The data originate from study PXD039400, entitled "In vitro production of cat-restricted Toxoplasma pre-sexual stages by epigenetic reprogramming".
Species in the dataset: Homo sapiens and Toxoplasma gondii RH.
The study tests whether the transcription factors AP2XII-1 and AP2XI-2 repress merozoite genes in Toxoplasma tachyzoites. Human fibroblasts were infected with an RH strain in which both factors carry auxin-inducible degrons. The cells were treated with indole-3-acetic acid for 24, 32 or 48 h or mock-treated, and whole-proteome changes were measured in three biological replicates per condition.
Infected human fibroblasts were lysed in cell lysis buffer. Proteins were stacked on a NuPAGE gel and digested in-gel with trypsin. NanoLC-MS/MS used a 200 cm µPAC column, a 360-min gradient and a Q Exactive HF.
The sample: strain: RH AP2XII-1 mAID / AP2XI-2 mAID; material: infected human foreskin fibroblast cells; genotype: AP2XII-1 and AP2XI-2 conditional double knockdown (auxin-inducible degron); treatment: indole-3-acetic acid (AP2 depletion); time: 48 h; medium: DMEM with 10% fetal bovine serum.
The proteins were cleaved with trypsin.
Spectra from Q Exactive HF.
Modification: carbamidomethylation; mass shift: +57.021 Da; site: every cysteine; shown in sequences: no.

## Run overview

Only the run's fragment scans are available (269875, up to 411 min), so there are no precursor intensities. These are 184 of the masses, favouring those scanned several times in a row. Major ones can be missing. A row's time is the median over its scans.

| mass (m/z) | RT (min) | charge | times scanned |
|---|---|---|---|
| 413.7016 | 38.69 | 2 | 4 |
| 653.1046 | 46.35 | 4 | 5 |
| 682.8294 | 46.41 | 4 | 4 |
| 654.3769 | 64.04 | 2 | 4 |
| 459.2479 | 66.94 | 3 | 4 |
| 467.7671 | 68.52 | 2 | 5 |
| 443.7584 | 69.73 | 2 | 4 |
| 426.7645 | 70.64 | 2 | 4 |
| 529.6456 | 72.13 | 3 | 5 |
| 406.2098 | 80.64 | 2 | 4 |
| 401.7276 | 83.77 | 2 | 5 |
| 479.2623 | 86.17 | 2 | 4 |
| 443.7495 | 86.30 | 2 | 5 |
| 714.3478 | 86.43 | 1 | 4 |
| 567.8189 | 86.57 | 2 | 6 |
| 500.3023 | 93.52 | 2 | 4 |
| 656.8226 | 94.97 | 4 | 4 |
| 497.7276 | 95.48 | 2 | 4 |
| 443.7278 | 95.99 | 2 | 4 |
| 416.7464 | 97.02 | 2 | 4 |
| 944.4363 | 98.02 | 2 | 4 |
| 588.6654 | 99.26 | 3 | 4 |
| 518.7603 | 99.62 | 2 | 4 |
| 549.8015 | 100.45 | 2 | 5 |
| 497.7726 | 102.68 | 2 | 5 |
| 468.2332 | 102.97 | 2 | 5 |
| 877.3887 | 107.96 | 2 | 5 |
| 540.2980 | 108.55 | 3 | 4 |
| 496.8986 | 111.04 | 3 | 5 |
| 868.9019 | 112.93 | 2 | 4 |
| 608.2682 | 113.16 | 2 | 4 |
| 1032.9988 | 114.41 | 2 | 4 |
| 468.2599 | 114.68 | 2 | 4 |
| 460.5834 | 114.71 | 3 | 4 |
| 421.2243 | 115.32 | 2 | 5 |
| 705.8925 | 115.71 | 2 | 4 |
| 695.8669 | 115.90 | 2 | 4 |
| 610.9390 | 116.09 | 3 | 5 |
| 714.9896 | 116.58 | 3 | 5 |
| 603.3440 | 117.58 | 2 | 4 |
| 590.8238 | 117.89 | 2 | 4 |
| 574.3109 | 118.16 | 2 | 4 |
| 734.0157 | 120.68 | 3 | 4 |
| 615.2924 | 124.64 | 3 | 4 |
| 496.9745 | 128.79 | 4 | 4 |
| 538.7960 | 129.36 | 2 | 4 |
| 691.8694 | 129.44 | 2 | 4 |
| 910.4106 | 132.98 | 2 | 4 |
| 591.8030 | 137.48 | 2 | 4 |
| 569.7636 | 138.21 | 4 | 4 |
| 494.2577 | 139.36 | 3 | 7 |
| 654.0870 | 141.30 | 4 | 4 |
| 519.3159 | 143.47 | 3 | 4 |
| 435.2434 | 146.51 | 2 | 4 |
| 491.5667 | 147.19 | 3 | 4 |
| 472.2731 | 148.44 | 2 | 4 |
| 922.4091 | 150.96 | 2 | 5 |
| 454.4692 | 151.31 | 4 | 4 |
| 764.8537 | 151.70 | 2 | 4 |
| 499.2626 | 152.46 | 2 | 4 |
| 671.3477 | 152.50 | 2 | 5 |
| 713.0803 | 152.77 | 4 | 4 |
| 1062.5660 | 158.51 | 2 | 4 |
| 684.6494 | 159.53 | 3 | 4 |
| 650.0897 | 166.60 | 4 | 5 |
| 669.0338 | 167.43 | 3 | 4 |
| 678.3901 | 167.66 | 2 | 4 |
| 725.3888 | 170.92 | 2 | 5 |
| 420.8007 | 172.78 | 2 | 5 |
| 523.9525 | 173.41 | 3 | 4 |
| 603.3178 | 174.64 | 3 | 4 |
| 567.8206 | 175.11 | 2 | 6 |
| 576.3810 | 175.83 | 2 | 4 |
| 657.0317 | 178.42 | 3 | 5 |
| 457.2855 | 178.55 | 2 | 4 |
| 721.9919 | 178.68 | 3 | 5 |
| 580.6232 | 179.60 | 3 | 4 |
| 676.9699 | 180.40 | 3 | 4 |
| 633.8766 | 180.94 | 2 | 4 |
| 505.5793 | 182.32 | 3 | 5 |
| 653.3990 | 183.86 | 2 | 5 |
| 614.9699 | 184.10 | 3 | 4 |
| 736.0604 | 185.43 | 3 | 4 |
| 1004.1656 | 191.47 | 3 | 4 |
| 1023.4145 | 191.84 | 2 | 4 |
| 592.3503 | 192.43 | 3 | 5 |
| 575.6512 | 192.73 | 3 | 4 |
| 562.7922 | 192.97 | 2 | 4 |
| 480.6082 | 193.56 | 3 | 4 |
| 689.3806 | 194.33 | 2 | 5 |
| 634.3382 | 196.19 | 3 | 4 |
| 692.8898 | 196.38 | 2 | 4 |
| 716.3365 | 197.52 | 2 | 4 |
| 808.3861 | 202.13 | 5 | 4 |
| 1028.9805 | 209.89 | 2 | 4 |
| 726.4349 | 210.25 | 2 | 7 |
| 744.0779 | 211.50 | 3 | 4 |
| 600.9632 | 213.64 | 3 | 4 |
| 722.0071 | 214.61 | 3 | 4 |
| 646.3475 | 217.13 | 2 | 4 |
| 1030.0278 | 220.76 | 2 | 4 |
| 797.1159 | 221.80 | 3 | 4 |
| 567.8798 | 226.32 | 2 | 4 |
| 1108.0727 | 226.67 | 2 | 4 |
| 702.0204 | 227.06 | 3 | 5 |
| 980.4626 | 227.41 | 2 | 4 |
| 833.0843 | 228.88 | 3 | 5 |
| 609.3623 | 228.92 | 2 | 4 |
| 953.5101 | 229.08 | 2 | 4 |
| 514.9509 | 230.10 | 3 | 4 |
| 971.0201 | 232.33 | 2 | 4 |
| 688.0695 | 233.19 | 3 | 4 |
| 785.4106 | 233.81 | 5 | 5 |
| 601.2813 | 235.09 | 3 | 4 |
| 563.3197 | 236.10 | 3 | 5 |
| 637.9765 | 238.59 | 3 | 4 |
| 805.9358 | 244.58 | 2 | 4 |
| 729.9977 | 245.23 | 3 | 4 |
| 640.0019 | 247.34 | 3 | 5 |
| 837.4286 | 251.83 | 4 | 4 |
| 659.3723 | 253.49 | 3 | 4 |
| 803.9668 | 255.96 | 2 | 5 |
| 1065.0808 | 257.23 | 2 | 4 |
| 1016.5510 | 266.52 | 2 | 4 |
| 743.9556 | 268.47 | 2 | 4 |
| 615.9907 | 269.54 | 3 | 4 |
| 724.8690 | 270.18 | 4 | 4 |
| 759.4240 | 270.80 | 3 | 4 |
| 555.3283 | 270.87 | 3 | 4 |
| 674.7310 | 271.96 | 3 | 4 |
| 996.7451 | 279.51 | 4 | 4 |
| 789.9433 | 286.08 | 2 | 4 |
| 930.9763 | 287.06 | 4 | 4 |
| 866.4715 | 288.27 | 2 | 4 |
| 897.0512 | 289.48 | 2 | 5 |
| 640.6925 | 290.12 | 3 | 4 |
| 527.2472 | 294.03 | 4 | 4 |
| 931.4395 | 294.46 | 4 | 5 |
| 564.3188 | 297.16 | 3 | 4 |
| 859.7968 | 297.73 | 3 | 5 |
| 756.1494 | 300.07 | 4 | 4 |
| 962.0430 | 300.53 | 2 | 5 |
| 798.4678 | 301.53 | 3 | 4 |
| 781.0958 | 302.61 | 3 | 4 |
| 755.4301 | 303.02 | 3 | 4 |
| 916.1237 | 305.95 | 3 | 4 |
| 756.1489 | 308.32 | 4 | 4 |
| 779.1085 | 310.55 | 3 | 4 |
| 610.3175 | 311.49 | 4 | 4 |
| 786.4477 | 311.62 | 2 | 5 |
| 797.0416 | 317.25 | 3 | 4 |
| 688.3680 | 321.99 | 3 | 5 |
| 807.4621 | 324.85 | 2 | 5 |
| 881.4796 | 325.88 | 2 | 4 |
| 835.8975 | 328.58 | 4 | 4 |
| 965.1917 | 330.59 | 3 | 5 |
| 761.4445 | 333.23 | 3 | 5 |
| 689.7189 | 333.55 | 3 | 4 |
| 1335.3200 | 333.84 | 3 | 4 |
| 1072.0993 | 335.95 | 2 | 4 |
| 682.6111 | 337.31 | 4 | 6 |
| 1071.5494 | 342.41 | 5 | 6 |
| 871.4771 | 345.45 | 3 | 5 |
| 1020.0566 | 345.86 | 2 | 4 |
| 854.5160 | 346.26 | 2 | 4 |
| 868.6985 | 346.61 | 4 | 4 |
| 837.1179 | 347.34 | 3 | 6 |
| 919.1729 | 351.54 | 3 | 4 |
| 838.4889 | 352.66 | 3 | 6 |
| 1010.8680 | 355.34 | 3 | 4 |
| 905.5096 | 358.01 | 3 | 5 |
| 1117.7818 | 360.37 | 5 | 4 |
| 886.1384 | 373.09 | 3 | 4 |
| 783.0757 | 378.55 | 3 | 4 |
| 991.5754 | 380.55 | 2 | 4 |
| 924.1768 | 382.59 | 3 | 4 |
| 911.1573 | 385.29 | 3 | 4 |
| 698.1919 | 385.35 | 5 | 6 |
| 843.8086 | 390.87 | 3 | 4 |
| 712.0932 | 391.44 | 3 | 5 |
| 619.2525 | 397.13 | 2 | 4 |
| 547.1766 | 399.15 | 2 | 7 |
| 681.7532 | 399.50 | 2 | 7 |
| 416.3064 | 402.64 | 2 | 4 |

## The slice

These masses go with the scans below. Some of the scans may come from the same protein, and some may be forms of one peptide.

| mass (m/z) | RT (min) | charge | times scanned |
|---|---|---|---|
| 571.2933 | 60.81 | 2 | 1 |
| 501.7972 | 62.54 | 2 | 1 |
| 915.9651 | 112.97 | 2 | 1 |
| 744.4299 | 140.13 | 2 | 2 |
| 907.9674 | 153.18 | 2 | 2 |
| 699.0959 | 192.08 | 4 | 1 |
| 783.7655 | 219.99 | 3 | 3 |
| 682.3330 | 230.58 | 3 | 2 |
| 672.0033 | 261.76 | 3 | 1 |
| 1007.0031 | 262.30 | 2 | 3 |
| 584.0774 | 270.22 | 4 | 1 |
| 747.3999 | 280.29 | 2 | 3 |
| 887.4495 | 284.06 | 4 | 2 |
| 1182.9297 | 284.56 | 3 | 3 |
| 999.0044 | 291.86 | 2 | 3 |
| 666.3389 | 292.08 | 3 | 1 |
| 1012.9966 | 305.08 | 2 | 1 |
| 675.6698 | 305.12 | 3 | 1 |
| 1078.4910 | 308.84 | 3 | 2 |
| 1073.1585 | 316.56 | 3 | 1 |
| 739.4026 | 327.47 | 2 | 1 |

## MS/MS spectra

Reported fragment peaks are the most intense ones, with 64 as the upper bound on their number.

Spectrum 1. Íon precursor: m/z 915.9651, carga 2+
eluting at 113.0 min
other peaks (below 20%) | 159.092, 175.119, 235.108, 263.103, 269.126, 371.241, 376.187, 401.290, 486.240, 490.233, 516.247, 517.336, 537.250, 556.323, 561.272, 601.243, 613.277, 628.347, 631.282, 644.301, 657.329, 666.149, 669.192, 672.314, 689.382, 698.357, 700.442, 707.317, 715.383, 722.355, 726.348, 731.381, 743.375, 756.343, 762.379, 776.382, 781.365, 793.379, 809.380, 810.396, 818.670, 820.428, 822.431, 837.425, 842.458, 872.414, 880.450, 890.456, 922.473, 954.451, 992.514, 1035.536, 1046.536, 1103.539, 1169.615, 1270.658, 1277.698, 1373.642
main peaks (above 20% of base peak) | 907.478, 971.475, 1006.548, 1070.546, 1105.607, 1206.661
Peaks accounted for:
175.12	y1 +R
371.24	y3 +PV
556.32	y5 +GQ
971.48	y9
486.24	y9^2
1070.55	y10 +V
1169.62	y11 +V
1270.66	y12 +T
263.10	b2 +DF
376.19	b3 +L
490.23	b4 +N
561.27	b5 +A
907.48	y9-64
954.45	y9-17
1006.55	y10-64
1105.61	y11-64
1206.66	y12-64
1277.70	y13-64
644.30	b6-18
743.38	b7-18
235.11	a2
269.13	internal PGN
601.24	internal PGNM(ox)GQ
Best match: DFLNATVVPGNM(ox)GQPVR 99%
Source protein: NAD/NADP octopine/nopaline dehydrogenase, alpha-helical domain-containing protein (TGRH88_014870, A0A7J6KAM2, Toxoplasma gondii)

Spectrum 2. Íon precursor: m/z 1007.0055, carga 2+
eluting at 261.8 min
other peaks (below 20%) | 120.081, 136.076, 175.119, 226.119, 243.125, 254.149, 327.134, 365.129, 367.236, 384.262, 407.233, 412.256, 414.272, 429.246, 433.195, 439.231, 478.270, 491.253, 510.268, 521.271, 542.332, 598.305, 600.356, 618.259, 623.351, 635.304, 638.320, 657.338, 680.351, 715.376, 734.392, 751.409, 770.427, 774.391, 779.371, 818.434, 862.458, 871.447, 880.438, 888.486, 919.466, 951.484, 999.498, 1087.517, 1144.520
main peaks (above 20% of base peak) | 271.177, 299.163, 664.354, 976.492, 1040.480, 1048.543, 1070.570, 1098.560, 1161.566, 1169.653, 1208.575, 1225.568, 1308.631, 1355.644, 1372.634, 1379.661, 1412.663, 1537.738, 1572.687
Peaks accounted for:
407.23	y3 +M(ox)LK
478.27	y4 +A
664.35	y5 +W
779.37	y6 +D
1040.48	y9 +GGF
1225.57	y11 +GQ
1372.63	y12 +F
412.26	b5
414.27	y4-64
715.38	y6-64
919.47	y8-64
976.49	y9-64
1161.57	y11-64
1308.63	y12-64
1537.74	y15-64
623.35	b8-18
770.43	b9-18
384.26	a5
120.08	Imm-F
Best match: AGGIIGTAFGQGGFDWAM(ox)LK 90%
Source protein: NAD/NADP octopine/nopaline dehydrogenase, alpha-helical domain-containing protein (TGRH88_014870, A0A7J6KAM2, Toxoplasma gondii)

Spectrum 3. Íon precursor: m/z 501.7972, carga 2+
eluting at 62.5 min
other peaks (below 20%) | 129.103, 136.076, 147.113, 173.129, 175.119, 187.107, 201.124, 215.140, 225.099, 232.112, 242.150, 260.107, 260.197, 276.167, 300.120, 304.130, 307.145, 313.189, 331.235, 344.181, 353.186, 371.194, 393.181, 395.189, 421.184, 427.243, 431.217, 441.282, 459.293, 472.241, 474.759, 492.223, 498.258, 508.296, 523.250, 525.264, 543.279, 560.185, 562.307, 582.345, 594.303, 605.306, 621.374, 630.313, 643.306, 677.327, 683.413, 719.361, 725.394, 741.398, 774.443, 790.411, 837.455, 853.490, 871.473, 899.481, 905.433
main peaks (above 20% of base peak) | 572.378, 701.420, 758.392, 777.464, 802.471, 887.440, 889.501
Peaks accounted for:
147.11	y1 +K
260.20	y2 +I
331.24	y3 +A
459.29	y4 +Q
572.38	y5 +L
701.42	y6 +E
802.47	y7 +T
889.50	y8 +S
201.12	b2 +LS
431.22	b4 +TE
129.10	y1-18
441.28	y4-18
683.41	y6-18
173.13	a2
242.15	internal LQ
313.19	internal LQA
344.18	internal TEL
371.19	internal ELQ
472.24	internal TELQ
Best match: LSTELQAIK 99%
Source protein: NAD/NADP octopine/nopaline dehydrogenase, alpha-helical domain-containing protein (TGRH88_014870, A0A7J6KAM2, Toxoplasma gondii)

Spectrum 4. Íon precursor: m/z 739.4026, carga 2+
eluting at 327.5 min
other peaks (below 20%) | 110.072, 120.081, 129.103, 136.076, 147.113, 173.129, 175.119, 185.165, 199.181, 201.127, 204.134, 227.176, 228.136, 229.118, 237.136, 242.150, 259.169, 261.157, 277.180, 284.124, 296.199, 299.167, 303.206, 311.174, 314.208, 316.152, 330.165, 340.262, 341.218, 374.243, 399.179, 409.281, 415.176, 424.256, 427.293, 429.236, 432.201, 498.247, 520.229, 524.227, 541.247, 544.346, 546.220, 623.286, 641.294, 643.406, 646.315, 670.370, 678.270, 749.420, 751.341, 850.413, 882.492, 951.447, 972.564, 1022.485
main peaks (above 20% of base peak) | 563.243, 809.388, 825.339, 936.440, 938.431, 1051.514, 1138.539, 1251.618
Peaks accounted for:
175.12	y1 +R
432.20	y3 +PC
563.24	y4 +M
678.27	y5 +D
825.34	y6 +F
938.43	y7 +L
1051.51	y8 +L
1138.54	y9 +S
1251.62	y10 +I
227.18	b2 +LL
340.26	b3 +I
427.29	b4 +S
415.18	y3-17
546.22	y4-17
409.28	b4-18
199.18	a2
296.20	internal LIS-18
314.21	internal LIS
374.24	internal LLF
120.08	Imm-F
Best match: LLISLLFDMPCR 99%
Source protein: NAD/NADP octopine/nopaline dehydrogenase, alpha-helical domain-containing protein (TGRH88_014870, A0A7J6KAM2, Toxoplasma gondii)

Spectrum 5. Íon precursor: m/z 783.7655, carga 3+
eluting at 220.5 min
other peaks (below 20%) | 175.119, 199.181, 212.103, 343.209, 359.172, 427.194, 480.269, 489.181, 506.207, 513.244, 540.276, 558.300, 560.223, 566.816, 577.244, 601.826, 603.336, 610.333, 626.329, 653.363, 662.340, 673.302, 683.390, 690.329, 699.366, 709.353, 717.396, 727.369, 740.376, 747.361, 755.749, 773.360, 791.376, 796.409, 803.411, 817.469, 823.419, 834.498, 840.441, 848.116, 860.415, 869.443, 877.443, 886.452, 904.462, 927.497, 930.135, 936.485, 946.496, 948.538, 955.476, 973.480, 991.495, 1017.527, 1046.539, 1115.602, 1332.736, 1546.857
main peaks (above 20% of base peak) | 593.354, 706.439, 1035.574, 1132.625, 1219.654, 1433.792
Peaks accounted for:
175.12	y1 +R
343.21	y3 +PA
480.27	y4 +H
593.35	y5 +I
706.44	y6 +I
834.50	y7 +Q
948.54	y8 +N
1035.57	y9 +S
1132.63	y10 +P
566.82	y10^2
1219.65	y11 +S
610.33	y11^2
1332.74	y12 +L
1433.79	y13 +T
717.40	y13^2
1546.86	y14 +I
803.41	b7
817.47	y7-17
1115.60	y10-17
558.30	y10-17^2
601.83	y11-17^2
199.18	a2
212.10	internal PN
359.17	internal PNF
427.19	internal PSNQ
506.21	internal PNFM(ox)
540.28	internal PSNQI
577.24	internal PNFM(ox)A
653.36	internal PSNQII
690.33	internal PNFM(ox)AI
Best match: LLPNFM(ox)AITLSPSNQIIHPAR 99%
Source protein: NAD/NADP octopine/nopaline dehydrogenase, alpha-helical domain-containing protein (TGRH88_014870, A0A7J6KAM2, Toxoplasma gondii)

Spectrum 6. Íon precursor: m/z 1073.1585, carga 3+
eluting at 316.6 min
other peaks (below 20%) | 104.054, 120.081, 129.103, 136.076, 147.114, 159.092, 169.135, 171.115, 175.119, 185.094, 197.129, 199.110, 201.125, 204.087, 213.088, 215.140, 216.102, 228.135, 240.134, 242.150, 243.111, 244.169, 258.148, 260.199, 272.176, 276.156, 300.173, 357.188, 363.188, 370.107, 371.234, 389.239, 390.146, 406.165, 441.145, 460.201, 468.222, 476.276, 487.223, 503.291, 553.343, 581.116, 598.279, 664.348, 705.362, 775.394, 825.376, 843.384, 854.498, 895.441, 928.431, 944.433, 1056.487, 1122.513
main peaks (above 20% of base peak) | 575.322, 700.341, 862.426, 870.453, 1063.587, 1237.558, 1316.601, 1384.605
Peaks accounted for:
147.11	y1 +K
276.16	y2 +E
389.24	y3 +L
575.32	y4 +W
775.39	y6 +AE
862.43	y7 +S
1122.51	y9 +EM
1237.56	y10 +D
1384.61	y11 +F
199.11	b2 +TP
944.43	b8
129.10	y1-18
258.15	y2-18
371.23	y3-18
171.12	a2
242.15	internal IQ
243.11	internal NQ
272.18	internal WL-28
300.17	internal WL
104.05	Imm-M
120.08	Imm-F
136.08	Imm-Y
159.09	Imm-W
Best match: TPMKEDEIQWGLYNQFDEMSAEWLEK 90%
Source protein: NAD/NADP octopine/nopaline dehydrogenase, alpha-helical domain-containing protein (TGRH88_014870, A0A7J6KAM2, Toxoplasma gondii)

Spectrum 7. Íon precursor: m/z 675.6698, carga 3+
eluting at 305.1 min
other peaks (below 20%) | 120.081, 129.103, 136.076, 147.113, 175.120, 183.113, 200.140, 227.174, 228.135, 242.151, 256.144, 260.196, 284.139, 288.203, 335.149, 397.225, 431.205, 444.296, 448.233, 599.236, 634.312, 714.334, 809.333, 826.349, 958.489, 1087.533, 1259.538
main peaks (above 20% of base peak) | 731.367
Peaks accounted for:
175.12	y1 +R
335.15	y2 +C
448.23	y3 +L
634.31	y4 +W
731.37	y5 +P
958.49	y7 +NL
228.14	b2 +NL
826.35	b7
431.21	y3-17
714.33	y5-17
809.33	b7-17
200.14	a2
242.15	internal LQ
256.14	internal PW-28
284.14	internal PW
397.23	internal LPW
120.08	Imm-F
136.08	Imm-Y
Best match: NLGCYFALQNLPWLCR 99%
Source protein: NAD/NADP octopine/nopaline dehydrogenase, alpha-helical domain-containing protein (TGRH88_014870, A0A7J6KAM2, Toxoplasma gondii)

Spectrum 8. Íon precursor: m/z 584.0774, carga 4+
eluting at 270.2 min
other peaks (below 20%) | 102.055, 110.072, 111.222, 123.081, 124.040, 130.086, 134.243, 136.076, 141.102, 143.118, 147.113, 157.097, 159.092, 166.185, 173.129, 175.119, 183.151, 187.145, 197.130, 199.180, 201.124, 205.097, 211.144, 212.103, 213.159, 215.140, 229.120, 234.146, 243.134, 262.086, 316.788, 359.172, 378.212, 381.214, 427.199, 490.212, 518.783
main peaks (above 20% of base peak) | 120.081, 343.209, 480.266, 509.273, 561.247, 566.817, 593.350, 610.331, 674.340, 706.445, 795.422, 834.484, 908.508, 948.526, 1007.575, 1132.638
Against scan 5, the neutral mass is about 15.99 Da lighter. Recurring here: scan 5's y4, y5, y6, y7, y8, y10, y10^2 and y11^2.
Peaks accounted for:
175.12	y1 +R
343.21	y3 +PA
480.27	y4 +H
593.35	y5 +I
706.45	y6 +I
834.48	y7 +Q
948.53	y8 +N
1132.64	y10 +PS
566.82	y10^2
378.21	y10^3
610.33	y11^2 +S
199.18	a2
173.13	internal LS-28
183.15	internal LP-28
187.15	internal IT-28
197.13	internal IT-18
201.12	internal LS
211.14	internal LP
212.10	internal PN
215.14	internal IT
359.17	internal PNF
490.21	internal PNFM
561.25	internal PNFMA
110.07	Imm-H
120.08	Imm-F
Best match: LLPNFMAITLSPSNQIIHPAR 90%
Source protein: NAD/NADP octopine/nopaline dehydrogenase, alpha-helical domain-containing protein (TGRH88_014870, A0A7J6KAM2, Toxoplasma gondii)

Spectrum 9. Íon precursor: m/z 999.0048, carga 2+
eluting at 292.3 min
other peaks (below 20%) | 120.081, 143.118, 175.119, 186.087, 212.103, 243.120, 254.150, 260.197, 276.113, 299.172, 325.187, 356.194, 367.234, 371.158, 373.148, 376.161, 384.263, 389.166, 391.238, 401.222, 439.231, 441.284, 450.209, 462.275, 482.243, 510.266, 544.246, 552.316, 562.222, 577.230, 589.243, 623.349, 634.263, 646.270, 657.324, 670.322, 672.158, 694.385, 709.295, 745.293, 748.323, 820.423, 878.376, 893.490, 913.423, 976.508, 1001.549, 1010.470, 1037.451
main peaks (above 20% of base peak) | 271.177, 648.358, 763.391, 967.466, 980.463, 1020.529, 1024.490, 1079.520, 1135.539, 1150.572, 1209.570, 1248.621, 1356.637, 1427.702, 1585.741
Against scan 2, the neutral mass is about 16.00 Da lighter. Moved by the same mass: scan 2's y3 to 391.24, y4 to 462.28, y5 to 648.36, y9 to 1024.49, y11 to 1209.57.
Peaks accounted for:
260.20	y2 +LK
391.24	y3 +M
462.28	y4 +A
648.36	y5 +W
763.39	y6 +D
967.47	y8 +GF
1024.49	y9 +G
1209.57	y11 +GQ
1356.64	y12 +F
1427.70	y13 +A
1585.74	y15 +GT
186.09	b3 +AGG
299.17	b4 +I
1135.54	y10-17
670.32	y12-17^2
552.32	b7-18
623.35	b8-18
271.18	a4
373.15	internal DWA
389.17	internal WAM
120.08	Imm-F
Best match: AGGIIGTAFGQGGFDWAMLK 99%
Source protein: NAD/NADP octopine/nopaline dehydrogenase, alpha-helical domain-containing protein (TGRH88_014870, A0A7J6KAM2, Toxoplasma gondii)

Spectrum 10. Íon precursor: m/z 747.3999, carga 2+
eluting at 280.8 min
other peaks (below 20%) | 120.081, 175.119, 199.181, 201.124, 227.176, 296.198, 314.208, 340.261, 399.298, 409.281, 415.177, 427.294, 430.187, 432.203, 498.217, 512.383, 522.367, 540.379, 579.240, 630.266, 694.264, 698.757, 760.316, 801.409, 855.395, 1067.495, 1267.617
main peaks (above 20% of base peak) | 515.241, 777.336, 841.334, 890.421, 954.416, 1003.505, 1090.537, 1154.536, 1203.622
Against scan 4, the neutral mass is about 15.99 Da heavier. The peaks in common include that scan's b2, b3, b4, y1 and y3. Shifted by that mass: scan 4's y4 to 579.24, y5 to 694.26, y6 to 841.33, y7 to 954.42, y8 to 1067.50.
Peaks accounted for:
175.12	y1 +R
432.20	y3 +PC
579.24	y4 +M(ox)
694.26	y5 +D
841.33	y6 +F
954.42	y7 +L
1067.50	y8 +L
1154.54	y9 +S
1267.62	y10 +I
227.18	b2 +LL
340.26	b3 +I
427.29	b4 +S
540.38	b5 +L
415.18	y3-17
515.24	y4-64
630.27	y5-64
777.34	y6-64
890.42	y7-64
1003.51	y8-64
1090.54	y9-64
1203.62	y10-64
409.28	b4-18
522.37	b5-18
199.18	a2
399.30	a4
512.38	a5
296.20	internal LIS-18
314.21	internal LIS
120.08	Imm-F
Best match: LLISLLFDM(ox)PCR 99%
Source protein: NAD/NADP octopine/nopaline dehydrogenase, alpha-helical domain-containing protein (TGRH88_014870, A0A7J6KAM2, Toxoplasma gondii)

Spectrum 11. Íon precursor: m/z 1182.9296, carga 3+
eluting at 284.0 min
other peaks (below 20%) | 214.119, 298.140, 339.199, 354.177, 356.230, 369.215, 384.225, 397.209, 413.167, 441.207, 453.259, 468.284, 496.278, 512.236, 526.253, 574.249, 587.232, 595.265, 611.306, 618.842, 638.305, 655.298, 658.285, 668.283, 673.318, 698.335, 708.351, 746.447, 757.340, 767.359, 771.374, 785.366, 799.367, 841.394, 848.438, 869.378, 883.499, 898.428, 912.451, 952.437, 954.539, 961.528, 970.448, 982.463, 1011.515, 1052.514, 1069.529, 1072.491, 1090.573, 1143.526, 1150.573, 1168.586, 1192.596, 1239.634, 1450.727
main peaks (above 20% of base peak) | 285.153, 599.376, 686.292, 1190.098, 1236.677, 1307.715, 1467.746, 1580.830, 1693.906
Peaks accounted for:
599.38	y5
746.45	y6 +F
883.50	y7 +H
954.54	y8 +A
1236.68	y11 +PAN
618.84	y11^2
1307.72	y12 +A
1467.75	y13 +C
1580.83	y14 +I
1693.91	y15 +L
1190.10	y21^2
1239.63	y22^2 +V
214.12	b2 +VN
285.15	b3 +A
384.23	b4 +V
673.32	b7 +SSD
970.45	b10 +PAE
1168.59	b12 +VV
1450.73	y13-17
952.44	b10-18
1150.57	b12-18
356.23	a4
298.14	internal PAE
354.18	internal APAN
397.21	internal PAEV
413.17	internal DPAE
496.28	internal PAEVV
526.25	internal PEADL
638.31	internal PANAHF
Best match: VNAVSSDPAEVVPEADLCLICAPANAHFPLLEK 99%
Source protein: NAD/NADP octopine/nopaline dehydrogenase, alpha-helical domain-containing protein (TGRH88_014870, A0A7J6KAM2, Toxoplasma gondii)

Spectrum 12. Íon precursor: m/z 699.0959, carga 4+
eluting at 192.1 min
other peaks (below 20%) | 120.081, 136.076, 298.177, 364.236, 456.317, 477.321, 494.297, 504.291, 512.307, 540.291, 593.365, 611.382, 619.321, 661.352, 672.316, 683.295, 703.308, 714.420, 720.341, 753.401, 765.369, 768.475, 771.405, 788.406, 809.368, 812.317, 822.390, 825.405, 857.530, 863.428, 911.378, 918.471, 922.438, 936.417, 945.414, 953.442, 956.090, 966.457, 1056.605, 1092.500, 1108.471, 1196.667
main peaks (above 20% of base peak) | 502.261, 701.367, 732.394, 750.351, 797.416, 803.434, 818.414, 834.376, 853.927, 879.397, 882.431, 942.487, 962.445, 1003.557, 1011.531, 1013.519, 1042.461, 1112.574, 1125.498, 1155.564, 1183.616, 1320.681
Peaks accounted for:
540.29	y5
942.49	y8 +AW(diox)L
1013.52	y9 +A
1112.57	y10 +V
1183.62	y11 +A
1320.68	y12 +H
825.41	y16^2
853.93	y17^2 +G
882.43	y18^2 +G
962.45	y19^2 +C
298.18	b3 +SPL
512.31	b5 +LT
611.38	b6 +V
771.41	b7 +C
494.30	b5-18
593.37	b6-18
753.40	b7-18
953.44	b20-17^2
Best match: SPLLTVCVCGGGNSAHAVAAW(diox)LGQAHK 85%
Source protein: NAD/NADP octopine/nopaline dehydrogenase, alpha-helical domain-containing protein (TGRH88_014870, A0A7J6KAM2, Toxoplasma gondii)

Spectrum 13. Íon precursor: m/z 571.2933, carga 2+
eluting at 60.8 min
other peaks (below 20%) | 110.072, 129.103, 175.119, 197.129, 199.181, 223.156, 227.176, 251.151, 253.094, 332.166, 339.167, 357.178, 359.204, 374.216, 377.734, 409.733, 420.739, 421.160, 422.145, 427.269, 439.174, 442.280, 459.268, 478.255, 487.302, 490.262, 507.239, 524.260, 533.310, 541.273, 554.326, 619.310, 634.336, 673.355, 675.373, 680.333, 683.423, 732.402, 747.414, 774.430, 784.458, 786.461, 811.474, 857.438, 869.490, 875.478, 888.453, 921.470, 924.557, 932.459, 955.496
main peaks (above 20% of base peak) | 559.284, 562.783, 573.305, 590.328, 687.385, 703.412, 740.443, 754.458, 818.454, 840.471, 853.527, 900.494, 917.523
Peaks accounted for:
175.12	y1 +R
533.31	y5
590.33	y6 +G
703.41	y7 +L
840.47	y8 +H
420.74	y8^2
955.50	y9 +D
478.26	y9^2
439.17	b3 +WDH
573.31	y6-17
421.16	b3-18
562.78	precursor-17^2
110.07	Imm-H
Best match: WDHLGSITGR 99%
Source protein: NAD/NADP octopine/nopaline dehydrogenase, alpha-helical domain-containing protein (TGRH88_014870, A0A7J6KAM2, Toxoplasma gondii)

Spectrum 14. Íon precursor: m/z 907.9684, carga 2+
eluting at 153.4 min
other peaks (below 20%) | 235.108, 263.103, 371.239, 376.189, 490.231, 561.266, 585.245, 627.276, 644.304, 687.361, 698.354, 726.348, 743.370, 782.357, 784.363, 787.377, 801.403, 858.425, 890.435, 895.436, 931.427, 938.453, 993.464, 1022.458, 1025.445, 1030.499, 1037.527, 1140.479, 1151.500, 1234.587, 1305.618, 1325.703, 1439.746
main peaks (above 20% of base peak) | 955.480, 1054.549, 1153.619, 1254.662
Compared with scan 1, this peptide measures about 15.99 Da lighter. Shared peaks include scan 1's b2, b3, b4, b5 and y3. Shifted by that mass: that scan's y9 to 955.48, y10 to 1054.55, y11 to 1153.62, y12 to 1254.66.
Peaks accounted for:
371.24	y3 +PVR
687.36	y6 +MGQ
801.40	y7 +N
858.43	y8 +G
955.48	y9 +P
1054.55	y10 +V
1153.62	y11 +V
1254.66	y12 +T
1325.70	y13 +A
1439.75	y14 +N
263.10	b2 +DF
376.19	b3 +L
490.23	b4 +N
561.27	b5 +A
938.45	y9-17
1037.53	y10-17
644.30	b6-18
743.37	b7-18
235.11	a2
585.25	internal PGNMGQ
Best match: DFLNATVVPGNMGQPVR 99%
Source protein: NAD/NADP octopine/nopaline dehydrogenase, alpha-helical domain-containing protein (TGRH88_014870, A0A7J6KAM2, Toxoplasma gondii)

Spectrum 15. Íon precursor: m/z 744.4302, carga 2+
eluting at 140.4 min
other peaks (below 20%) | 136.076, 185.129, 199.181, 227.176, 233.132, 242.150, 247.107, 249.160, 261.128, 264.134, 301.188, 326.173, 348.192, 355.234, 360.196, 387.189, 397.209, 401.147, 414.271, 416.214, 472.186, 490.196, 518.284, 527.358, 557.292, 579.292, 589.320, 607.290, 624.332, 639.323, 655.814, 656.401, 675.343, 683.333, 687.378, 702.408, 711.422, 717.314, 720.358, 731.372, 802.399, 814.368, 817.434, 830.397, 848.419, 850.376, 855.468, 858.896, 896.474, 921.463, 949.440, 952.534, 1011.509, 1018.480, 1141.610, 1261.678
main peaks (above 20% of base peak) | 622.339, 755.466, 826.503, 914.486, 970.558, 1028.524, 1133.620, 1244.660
Peaks accounted for:
301.19	y3 +GPK
414.27	y4 +I
527.36	y5 +L
656.40	y6 +E
755.47	y7 +V
826.50	y8 +A
970.56	y10 +GS
1133.62	y11 +Y
1261.68	y12 +Q
227.18	b2 +II
355.23	b3 +Q
1244.66	y12-17
622.34	y12-18^2
199.18	a2
242.15	internal IQ
387.19	internal SAVE
136.08	Imm-Y
Best match: IIQYGSAVELIGPK 99%
Source protein: NAD/NADP octopine/nopaline dehydrogenase, alpha-helical domain-containing protein (TGRH88_014870, A0A7J6KAM2, Toxoplasma gondii)
Likely also present: LAYINPDLALEEK [z=2] - b2 185.13, b3 348.19, y4 518.28, y5 589.32, y6 702.41, y7 817.43, y8 914.49, y9 1028.52, y10 1141.61

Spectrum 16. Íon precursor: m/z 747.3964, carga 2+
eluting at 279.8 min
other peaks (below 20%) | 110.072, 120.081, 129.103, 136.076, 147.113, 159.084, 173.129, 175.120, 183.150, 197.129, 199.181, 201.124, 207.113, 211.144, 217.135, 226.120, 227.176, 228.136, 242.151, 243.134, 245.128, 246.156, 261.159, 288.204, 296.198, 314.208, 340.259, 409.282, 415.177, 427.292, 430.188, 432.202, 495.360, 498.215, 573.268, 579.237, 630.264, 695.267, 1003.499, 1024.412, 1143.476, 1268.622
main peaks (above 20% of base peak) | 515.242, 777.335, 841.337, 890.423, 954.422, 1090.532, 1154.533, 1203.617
The same precursor as scan 10. Shared peaks include that scan's b3, b4, y1, y3, y4, y6, y7 and y9.
Peaks accounted for:
175.12	y1 +R
432.20	y3 +PC
579.24	y4 +M(ox)
841.34	y6 +FD
954.42	y7 +L
1154.53	y9 +SL
227.18	b2 +LL
340.26	b3 +I
427.29	b4 +S
415.18	y3-17
515.24	y4-64
630.26	y5-64
777.34	y6-64
890.42	y7-64
1003.50	y8-64
1090.53	y9-64
1203.62	y10-64
409.28	b4-18
199.18	a2
296.20	internal LIS-18
314.21	internal LIS
120.08	Imm-F
Best match: LLISLLFDM(ox)PCR 99%
Source protein: NAD/NADP octopine/nopaline dehydrogenase, alpha-helical domain-containing protein (TGRH88_014870, A0A7J6KAM2, Toxoplasma gondii)

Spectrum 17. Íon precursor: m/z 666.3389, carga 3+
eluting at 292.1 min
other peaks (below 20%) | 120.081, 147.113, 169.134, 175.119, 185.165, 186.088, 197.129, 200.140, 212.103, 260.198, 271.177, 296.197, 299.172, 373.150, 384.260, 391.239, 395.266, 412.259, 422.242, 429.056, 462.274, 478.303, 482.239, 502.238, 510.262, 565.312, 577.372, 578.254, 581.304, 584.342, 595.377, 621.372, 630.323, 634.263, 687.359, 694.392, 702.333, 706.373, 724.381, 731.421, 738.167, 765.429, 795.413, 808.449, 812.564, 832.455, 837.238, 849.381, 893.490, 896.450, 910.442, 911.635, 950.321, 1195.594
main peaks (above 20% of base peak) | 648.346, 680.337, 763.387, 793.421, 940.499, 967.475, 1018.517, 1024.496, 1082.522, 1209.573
The same neutral mass as scan 9, at another charge and at about the same time. The peaks in common include scan 9's b4, y2, y3, y4, y6, y8, y9 and y11.
Peaks accounted for:
147.11	y1 +K
260.20	y2 +L
391.24	y3 +M
462.27	y4 +A
763.39	y6 +DW
967.48	y8 +GF
1024.50	y9 +G
1209.57	y11 +GQ
186.09	b3 +AGG
299.17	b4 +I
412.26	b5 +I
271.18	a4
384.26	a5
373.15	internal DWA
120.08	Imm-F
Best match: AGGIIGTAFGQGGFDWAMLK 99%
Source protein: NAD/NADP octopine/nopaline dehydrogenase, alpha-helical domain-containing protein (TGRH88_014870, A0A7J6KAM2, Toxoplasma gondii)

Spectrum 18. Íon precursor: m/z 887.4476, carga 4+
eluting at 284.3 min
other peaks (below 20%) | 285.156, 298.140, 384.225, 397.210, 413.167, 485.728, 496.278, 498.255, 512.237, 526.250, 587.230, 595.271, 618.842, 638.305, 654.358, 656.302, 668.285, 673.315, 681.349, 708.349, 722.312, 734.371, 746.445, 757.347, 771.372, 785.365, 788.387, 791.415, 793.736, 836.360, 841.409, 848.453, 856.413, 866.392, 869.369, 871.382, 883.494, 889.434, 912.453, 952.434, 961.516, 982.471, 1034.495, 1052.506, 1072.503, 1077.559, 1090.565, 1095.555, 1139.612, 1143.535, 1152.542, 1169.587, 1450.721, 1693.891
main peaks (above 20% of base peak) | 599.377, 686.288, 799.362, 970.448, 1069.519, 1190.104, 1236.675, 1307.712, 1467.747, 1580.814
Same neutral mass as scan 11, at another charge and at about the same time. Recurring here: scan 11's y7, y11, y11^2, y12, y13, y14, y15 and y21^2.
Peaks accounted for:
599.38	y5
746.45	y6 +F
883.49	y7 +H
1139.61	y10 +ANA
1236.68	y11 +P
618.84	y11^2
1307.71	y12 +A
654.36	y12^2
1467.75	y13 +C
734.37	y13^2
1580.81	y14 +I
1693.89	y15 +L
1190.10	y21^2
793.74	y21^3
285.16	b3 +VNA
384.23	b4 +V
673.32	b7 +SSD
841.41	b9 +PA
970.45	b10 +E
1069.52	b11 +V
1450.72	y13-17
952.43	b10-18
298.14	internal PAE
397.21	internal PAEV
413.17	internal DPAE
496.28	internal PAEVV
526.25	internal PEADL
638.31	internal PANAHF
Best match: VNAVSSDPAEVVPEADLCLICAPANAHFPLLEK 99%
Source protein: NAD/NADP octopine/nopaline dehydrogenase, alpha-helical domain-containing protein (TGRH88_014870, A0A7J6KAM2, Toxoplasma gondii)

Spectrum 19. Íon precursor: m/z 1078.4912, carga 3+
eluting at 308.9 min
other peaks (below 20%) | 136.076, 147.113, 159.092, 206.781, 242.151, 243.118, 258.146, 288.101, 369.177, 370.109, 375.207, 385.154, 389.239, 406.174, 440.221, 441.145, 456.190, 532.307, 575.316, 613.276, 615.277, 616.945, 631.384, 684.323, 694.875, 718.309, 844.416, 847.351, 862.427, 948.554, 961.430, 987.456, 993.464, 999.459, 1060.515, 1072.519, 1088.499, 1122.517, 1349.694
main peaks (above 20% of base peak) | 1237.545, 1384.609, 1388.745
Relative to scan 6, the neutral mass is about 16.00 Da heavier. The peaks in common include that scan's y1, y3, y4, y7, y9, y10 and y11.
Peaks accounted for:
147.11	y1 +K
389.24	y3 +LE
575.32	y4 +W
862.43	y7 +SAE
993.46	y8 +M
1122.52	y9 +E
1237.55	y10 +D
1384.61	y11 +F
718.31	b6
847.35	b7 +E
1088.50	b9 +IQ
258.15	y2-18
844.42	y7-18
406.17	internal YNQ
136.08	Imm-Y
159.09	Imm-W
Best match: TPM(ox)KEDEIQWGLYNQFDEMSAEWLEK 90%
Source protein: NAD/NADP octopine/nopaline dehydrogenase, alpha-helical domain-containing protein (TGRH88_014870, A0A7J6KAM2, Toxoplasma gondii)

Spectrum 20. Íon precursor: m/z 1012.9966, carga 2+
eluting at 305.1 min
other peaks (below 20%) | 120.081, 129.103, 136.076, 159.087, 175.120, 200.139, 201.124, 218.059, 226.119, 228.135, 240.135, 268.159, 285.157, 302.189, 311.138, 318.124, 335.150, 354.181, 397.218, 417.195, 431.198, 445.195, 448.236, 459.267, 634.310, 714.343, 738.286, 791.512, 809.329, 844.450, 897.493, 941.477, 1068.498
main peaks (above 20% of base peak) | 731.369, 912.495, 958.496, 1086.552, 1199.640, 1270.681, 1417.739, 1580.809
The same neutral mass as scan 7, in a different charge state and at about the same time. Recurring here: scan 7's b2, y1, y2, y3, y4, y5 and y7.
Peaks accounted for:
175.12	y1 +R
335.15	y2 +C
448.24	y3 +L
634.31	y4 +W
731.37	y5 +P
844.45	y6 +L
958.50	y7 +N
1086.55	y8 +Q
1199.64	y9 +L
1270.68	y10 +A
1417.74	y11 +F
1580.81	y12 +Y
228.14	b2 +NL
285.16	b3 +G
318.12	y2-17
714.34	y5-17
941.48	y7-17
738.29	b6-17
809.33	b7-17
200.14	a2
218.06	internal GC
311.14	internal YF
120.08	Imm-F
136.08	Imm-Y
Best match: NLGCYFALQNLPWLCR 99%
Source protein: NAD/NADP octopine/nopaline dehydrogenase, alpha-helical domain-containing protein (TGRH88_014870, A0A7J6KAM2, Toxoplasma gondii)

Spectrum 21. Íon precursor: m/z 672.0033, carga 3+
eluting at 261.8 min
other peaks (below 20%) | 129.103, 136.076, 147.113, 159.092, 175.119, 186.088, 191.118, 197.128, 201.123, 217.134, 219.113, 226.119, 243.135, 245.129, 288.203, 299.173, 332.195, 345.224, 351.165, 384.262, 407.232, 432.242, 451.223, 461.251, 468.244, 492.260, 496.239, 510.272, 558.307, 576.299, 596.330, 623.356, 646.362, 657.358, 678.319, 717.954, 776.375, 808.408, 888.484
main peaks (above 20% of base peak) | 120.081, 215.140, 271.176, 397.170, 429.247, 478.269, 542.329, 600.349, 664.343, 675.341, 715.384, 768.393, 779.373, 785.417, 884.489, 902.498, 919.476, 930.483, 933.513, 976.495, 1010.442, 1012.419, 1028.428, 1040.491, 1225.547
Peaks accounted for:
147.11	y1 +K
407.23	y3 +M(ox)L
478.27	y4 +A
664.34	y5 +W
779.37	y6 +D
1040.49	y9 +GGF
1225.55	y11 +GQ
186.09	b3 +AGG
299.17	b4 +I
129.10	y1-18
461.25	y4-17
600.35	y5-64
976.50	y9-64
678.32	y12-17^2
623.36	b8-18
271.18	a4
120.08	Imm-F
159.09	Imm-W
Best match: AGGIIGTAFGQGGFDWAM(ox)LK isolated at M+1 90%
Source protein: NAD/NADP octopine/nopaline dehydrogenase, alpha-helical domain-containing protein (TGRH88_014870, A0A7J6KAM2, Toxoplasma gondii)

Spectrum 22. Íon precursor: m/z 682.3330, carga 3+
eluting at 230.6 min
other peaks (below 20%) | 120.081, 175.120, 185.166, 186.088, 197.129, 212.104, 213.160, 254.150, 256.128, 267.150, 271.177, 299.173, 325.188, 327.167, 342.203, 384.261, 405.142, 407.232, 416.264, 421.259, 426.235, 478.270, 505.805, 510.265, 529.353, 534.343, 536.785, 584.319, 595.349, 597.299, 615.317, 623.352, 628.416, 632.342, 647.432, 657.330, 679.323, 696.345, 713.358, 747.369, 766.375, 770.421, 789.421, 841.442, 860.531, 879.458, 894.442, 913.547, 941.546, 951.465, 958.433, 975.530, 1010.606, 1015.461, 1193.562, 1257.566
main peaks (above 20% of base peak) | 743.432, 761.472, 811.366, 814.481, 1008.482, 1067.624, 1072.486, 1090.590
Compared with scan 2, the neutral mass is about 31.98 Da heavier. Shared peaks include that scan's y3 and y4. Shifted by that mass: scan 2's y5 to 696.35, y6 to 811.37, y11 to 1257.57.
Peaks accounted for:
407.23	y3 +M(ox)LK
478.27	y4 +A
696.35	y5 +W(diox)
811.37	y6 +D
958.43	y7 +F
1015.46	y8 +G
1072.49	y9 +G
1257.57	y11 +GQ
186.09	b3 +AGG
299.17	b4 +I
632.34	y5-64
679.32	y5-17
747.37	y6-64
894.44	y7-64
951.47	y8-64
1008.48	y9-64
1193.56	y11-64
623.35	b8-18
770.42	b9-18
271.18	a4
405.14	internal DW(diox)A
120.08	Imm-F
Best match: AGGIIGTAFGQGGFDW(diox)AM(ox)LK 90%
Source protein: NAD/NADP octopine/nopaline dehydrogenase, alpha-helical domain-containing protein (TGRH88_014870, A0A7J6KAM2, Toxoplasma gondii)

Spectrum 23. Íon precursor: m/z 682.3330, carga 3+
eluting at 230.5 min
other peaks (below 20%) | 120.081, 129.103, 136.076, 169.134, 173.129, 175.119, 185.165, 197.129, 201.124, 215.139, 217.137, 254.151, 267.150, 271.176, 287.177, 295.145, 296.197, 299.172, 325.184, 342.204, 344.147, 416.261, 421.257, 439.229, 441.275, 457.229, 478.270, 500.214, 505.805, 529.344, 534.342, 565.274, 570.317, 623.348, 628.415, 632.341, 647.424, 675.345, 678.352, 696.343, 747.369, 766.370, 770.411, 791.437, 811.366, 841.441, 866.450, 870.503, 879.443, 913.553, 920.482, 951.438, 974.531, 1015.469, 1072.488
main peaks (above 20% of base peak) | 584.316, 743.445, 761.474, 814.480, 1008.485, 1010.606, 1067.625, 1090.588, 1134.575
Peaks accounted for:
478.27	y4
696.34	y5 +W(diox)
811.37	y6 +D
1015.47	y8 +GF
1072.49	y9 +G
299.17	b4
570.32	b7 +IGT
129.10	y1-18
632.34	y5-64
747.37	y6-64
1008.49	y9-64
623.35	b8-18
770.41	b9-18
271.18	a4
120.08	Imm-F
Best match: AGGIIGTAFGQGGFDW(diox)AM(ox)LK 40%
Source protein: NAD/NADP octopine/nopaline dehydrogenase, alpha-helical domain-containing protein (TGRH88_014870, A0A7J6KAM2, Toxoplasma gondii), if the peptide is right

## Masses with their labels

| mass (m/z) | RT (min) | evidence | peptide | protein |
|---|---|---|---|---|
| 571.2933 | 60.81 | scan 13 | WDHLGSITGR | NAD/NADP octopine/nopaline dehydrogenase, alpha-helical domain-containing protein (A0A7J6KAM2) |
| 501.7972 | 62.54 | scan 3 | LSTELQAIK | NAD/NADP octopine/nopaline dehydrogenase, alpha-helical domain-containing protein (A0A7J6KAM2) |
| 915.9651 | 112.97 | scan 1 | DFLNATVVPGNM(ox)GQPVR | NAD/NADP octopine/nopaline dehydrogenase, alpha-helical domain-containing protein (A0A7J6KAM2) |
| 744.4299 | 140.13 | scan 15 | IIQYGSAVELIGPK | NAD/NADP octopine/nopaline dehydrogenase, alpha-helical domain-containing protein (A0A7J6KAM2) |
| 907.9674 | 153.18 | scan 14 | DFLNATVVPGNMGQPVR | NAD/NADP octopine/nopaline dehydrogenase, alpha-helical domain-containing protein (A0A7J6KAM2) |
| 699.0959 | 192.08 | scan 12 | SPLLTVCVCGGGNSAHAVAAW(diox)LGQAHK | NAD/NADP octopine/nopaline dehydrogenase, alpha-helical domain-containing protein (A0A7J6KAM2) |
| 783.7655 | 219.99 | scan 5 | LLPNFM(ox)AITLSPSNQIIHPAR | NAD/NADP octopine/nopaline dehydrogenase, alpha-helical domain-containing protein (A0A7J6KAM2) |
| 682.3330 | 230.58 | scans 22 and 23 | AGGIIGTAFGQGGFDW(diox)AM(ox)LK | NAD/NADP octopine/nopaline dehydrogenase, alpha-helical domain-containing protein (A0A7J6KAM2) |
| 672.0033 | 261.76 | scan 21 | AGGIIGTAFGQGGFDWAM(ox)LK isolated at M+1 | NAD/NADP octopine/nopaline dehydrogenase, alpha-helical domain-containing protein (A0A7J6KAM2) |
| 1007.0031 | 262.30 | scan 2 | AGGIIGTAFGQGGFDWAM(ox)LK | NAD/NADP octopine/nopaline dehydrogenase, alpha-helical domain-containing protein (A0A7J6KAM2) |
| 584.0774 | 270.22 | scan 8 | LLPNFMAITLSPSNQIIHPAR | NAD/NADP octopine/nopaline dehydrogenase, alpha-helical domain-containing protein (A0A7J6KAM2) |
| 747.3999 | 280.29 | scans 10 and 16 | LLISLLFDM(ox)PCR | NAD/NADP octopine/nopaline dehydrogenase, alpha-helical domain-containing protein (A0A7J6KAM2) |
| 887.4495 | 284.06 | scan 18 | VNAVSSDPAEVVPEADLCLICAPANAHFPLLEK | NAD/NADP octopine/nopaline dehydrogenase, alpha-helical domain-containing protein (A0A7J6KAM2) |
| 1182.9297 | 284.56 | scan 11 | VNAVSSDPAEVVPEADLCLICAPANAHFPLLEK | NAD/NADP octopine/nopaline dehydrogenase, alpha-helical domain-containing protein (A0A7J6KAM2) |
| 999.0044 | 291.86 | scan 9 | AGGIIGTAFGQGGFDWAMLK | NAD/NADP octopine/nopaline dehydrogenase, alpha-helical domain-containing protein (A0A7J6KAM2) |
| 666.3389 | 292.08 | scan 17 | AGGIIGTAFGQGGFDWAMLK | NAD/NADP octopine/nopaline dehydrogenase, alpha-helical domain-containing protein (A0A7J6KAM2) |
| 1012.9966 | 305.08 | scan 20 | NLGCYFALQNLPWLCR | NAD/NADP octopine/nopaline dehydrogenase, alpha-helical domain-containing protein (A0A7J6KAM2) |
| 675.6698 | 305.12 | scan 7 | NLGCYFALQNLPWLCR | NAD/NADP octopine/nopaline dehydrogenase, alpha-helical domain-containing protein (A0A7J6KAM2) |
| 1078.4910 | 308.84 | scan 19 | TPM(ox)KEDEIQWGLYNQFDEMSAEWLEK | NAD/NADP octopine/nopaline dehydrogenase, alpha-helical domain-containing protein (A0A7J6KAM2) |
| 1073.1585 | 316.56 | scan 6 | TPMKEDEIQWGLYNQFDEMSAEWLEK | NAD/NADP octopine/nopaline dehydrogenase, alpha-helical domain-containing protein (A0A7J6KAM2) |
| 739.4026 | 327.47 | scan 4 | LLISLLFDMPCR | NAD/NADP octopine/nopaline dehydrogenase, alpha-helical domain-containing protein (A0A7J6KAM2) |

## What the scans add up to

- Scans 1, 2, 3, 4, 5, 6, 7, 8, 9, 10, 11, 12, 13, 14, 15, 16, 17, 18, 19, 20, 21 and 22: 11 peptides of NAD/NADP octopine/nopaline dehydrogenase, alpha-helical domain-containing protein (TGRH88_014870, A0A7J6KAM2, Toxoplasma gondii). These scans cover residues 17-43, 70-112, 119-138, 148-227 and 239-273 of its 435 residues. Scan 23 may belong here too.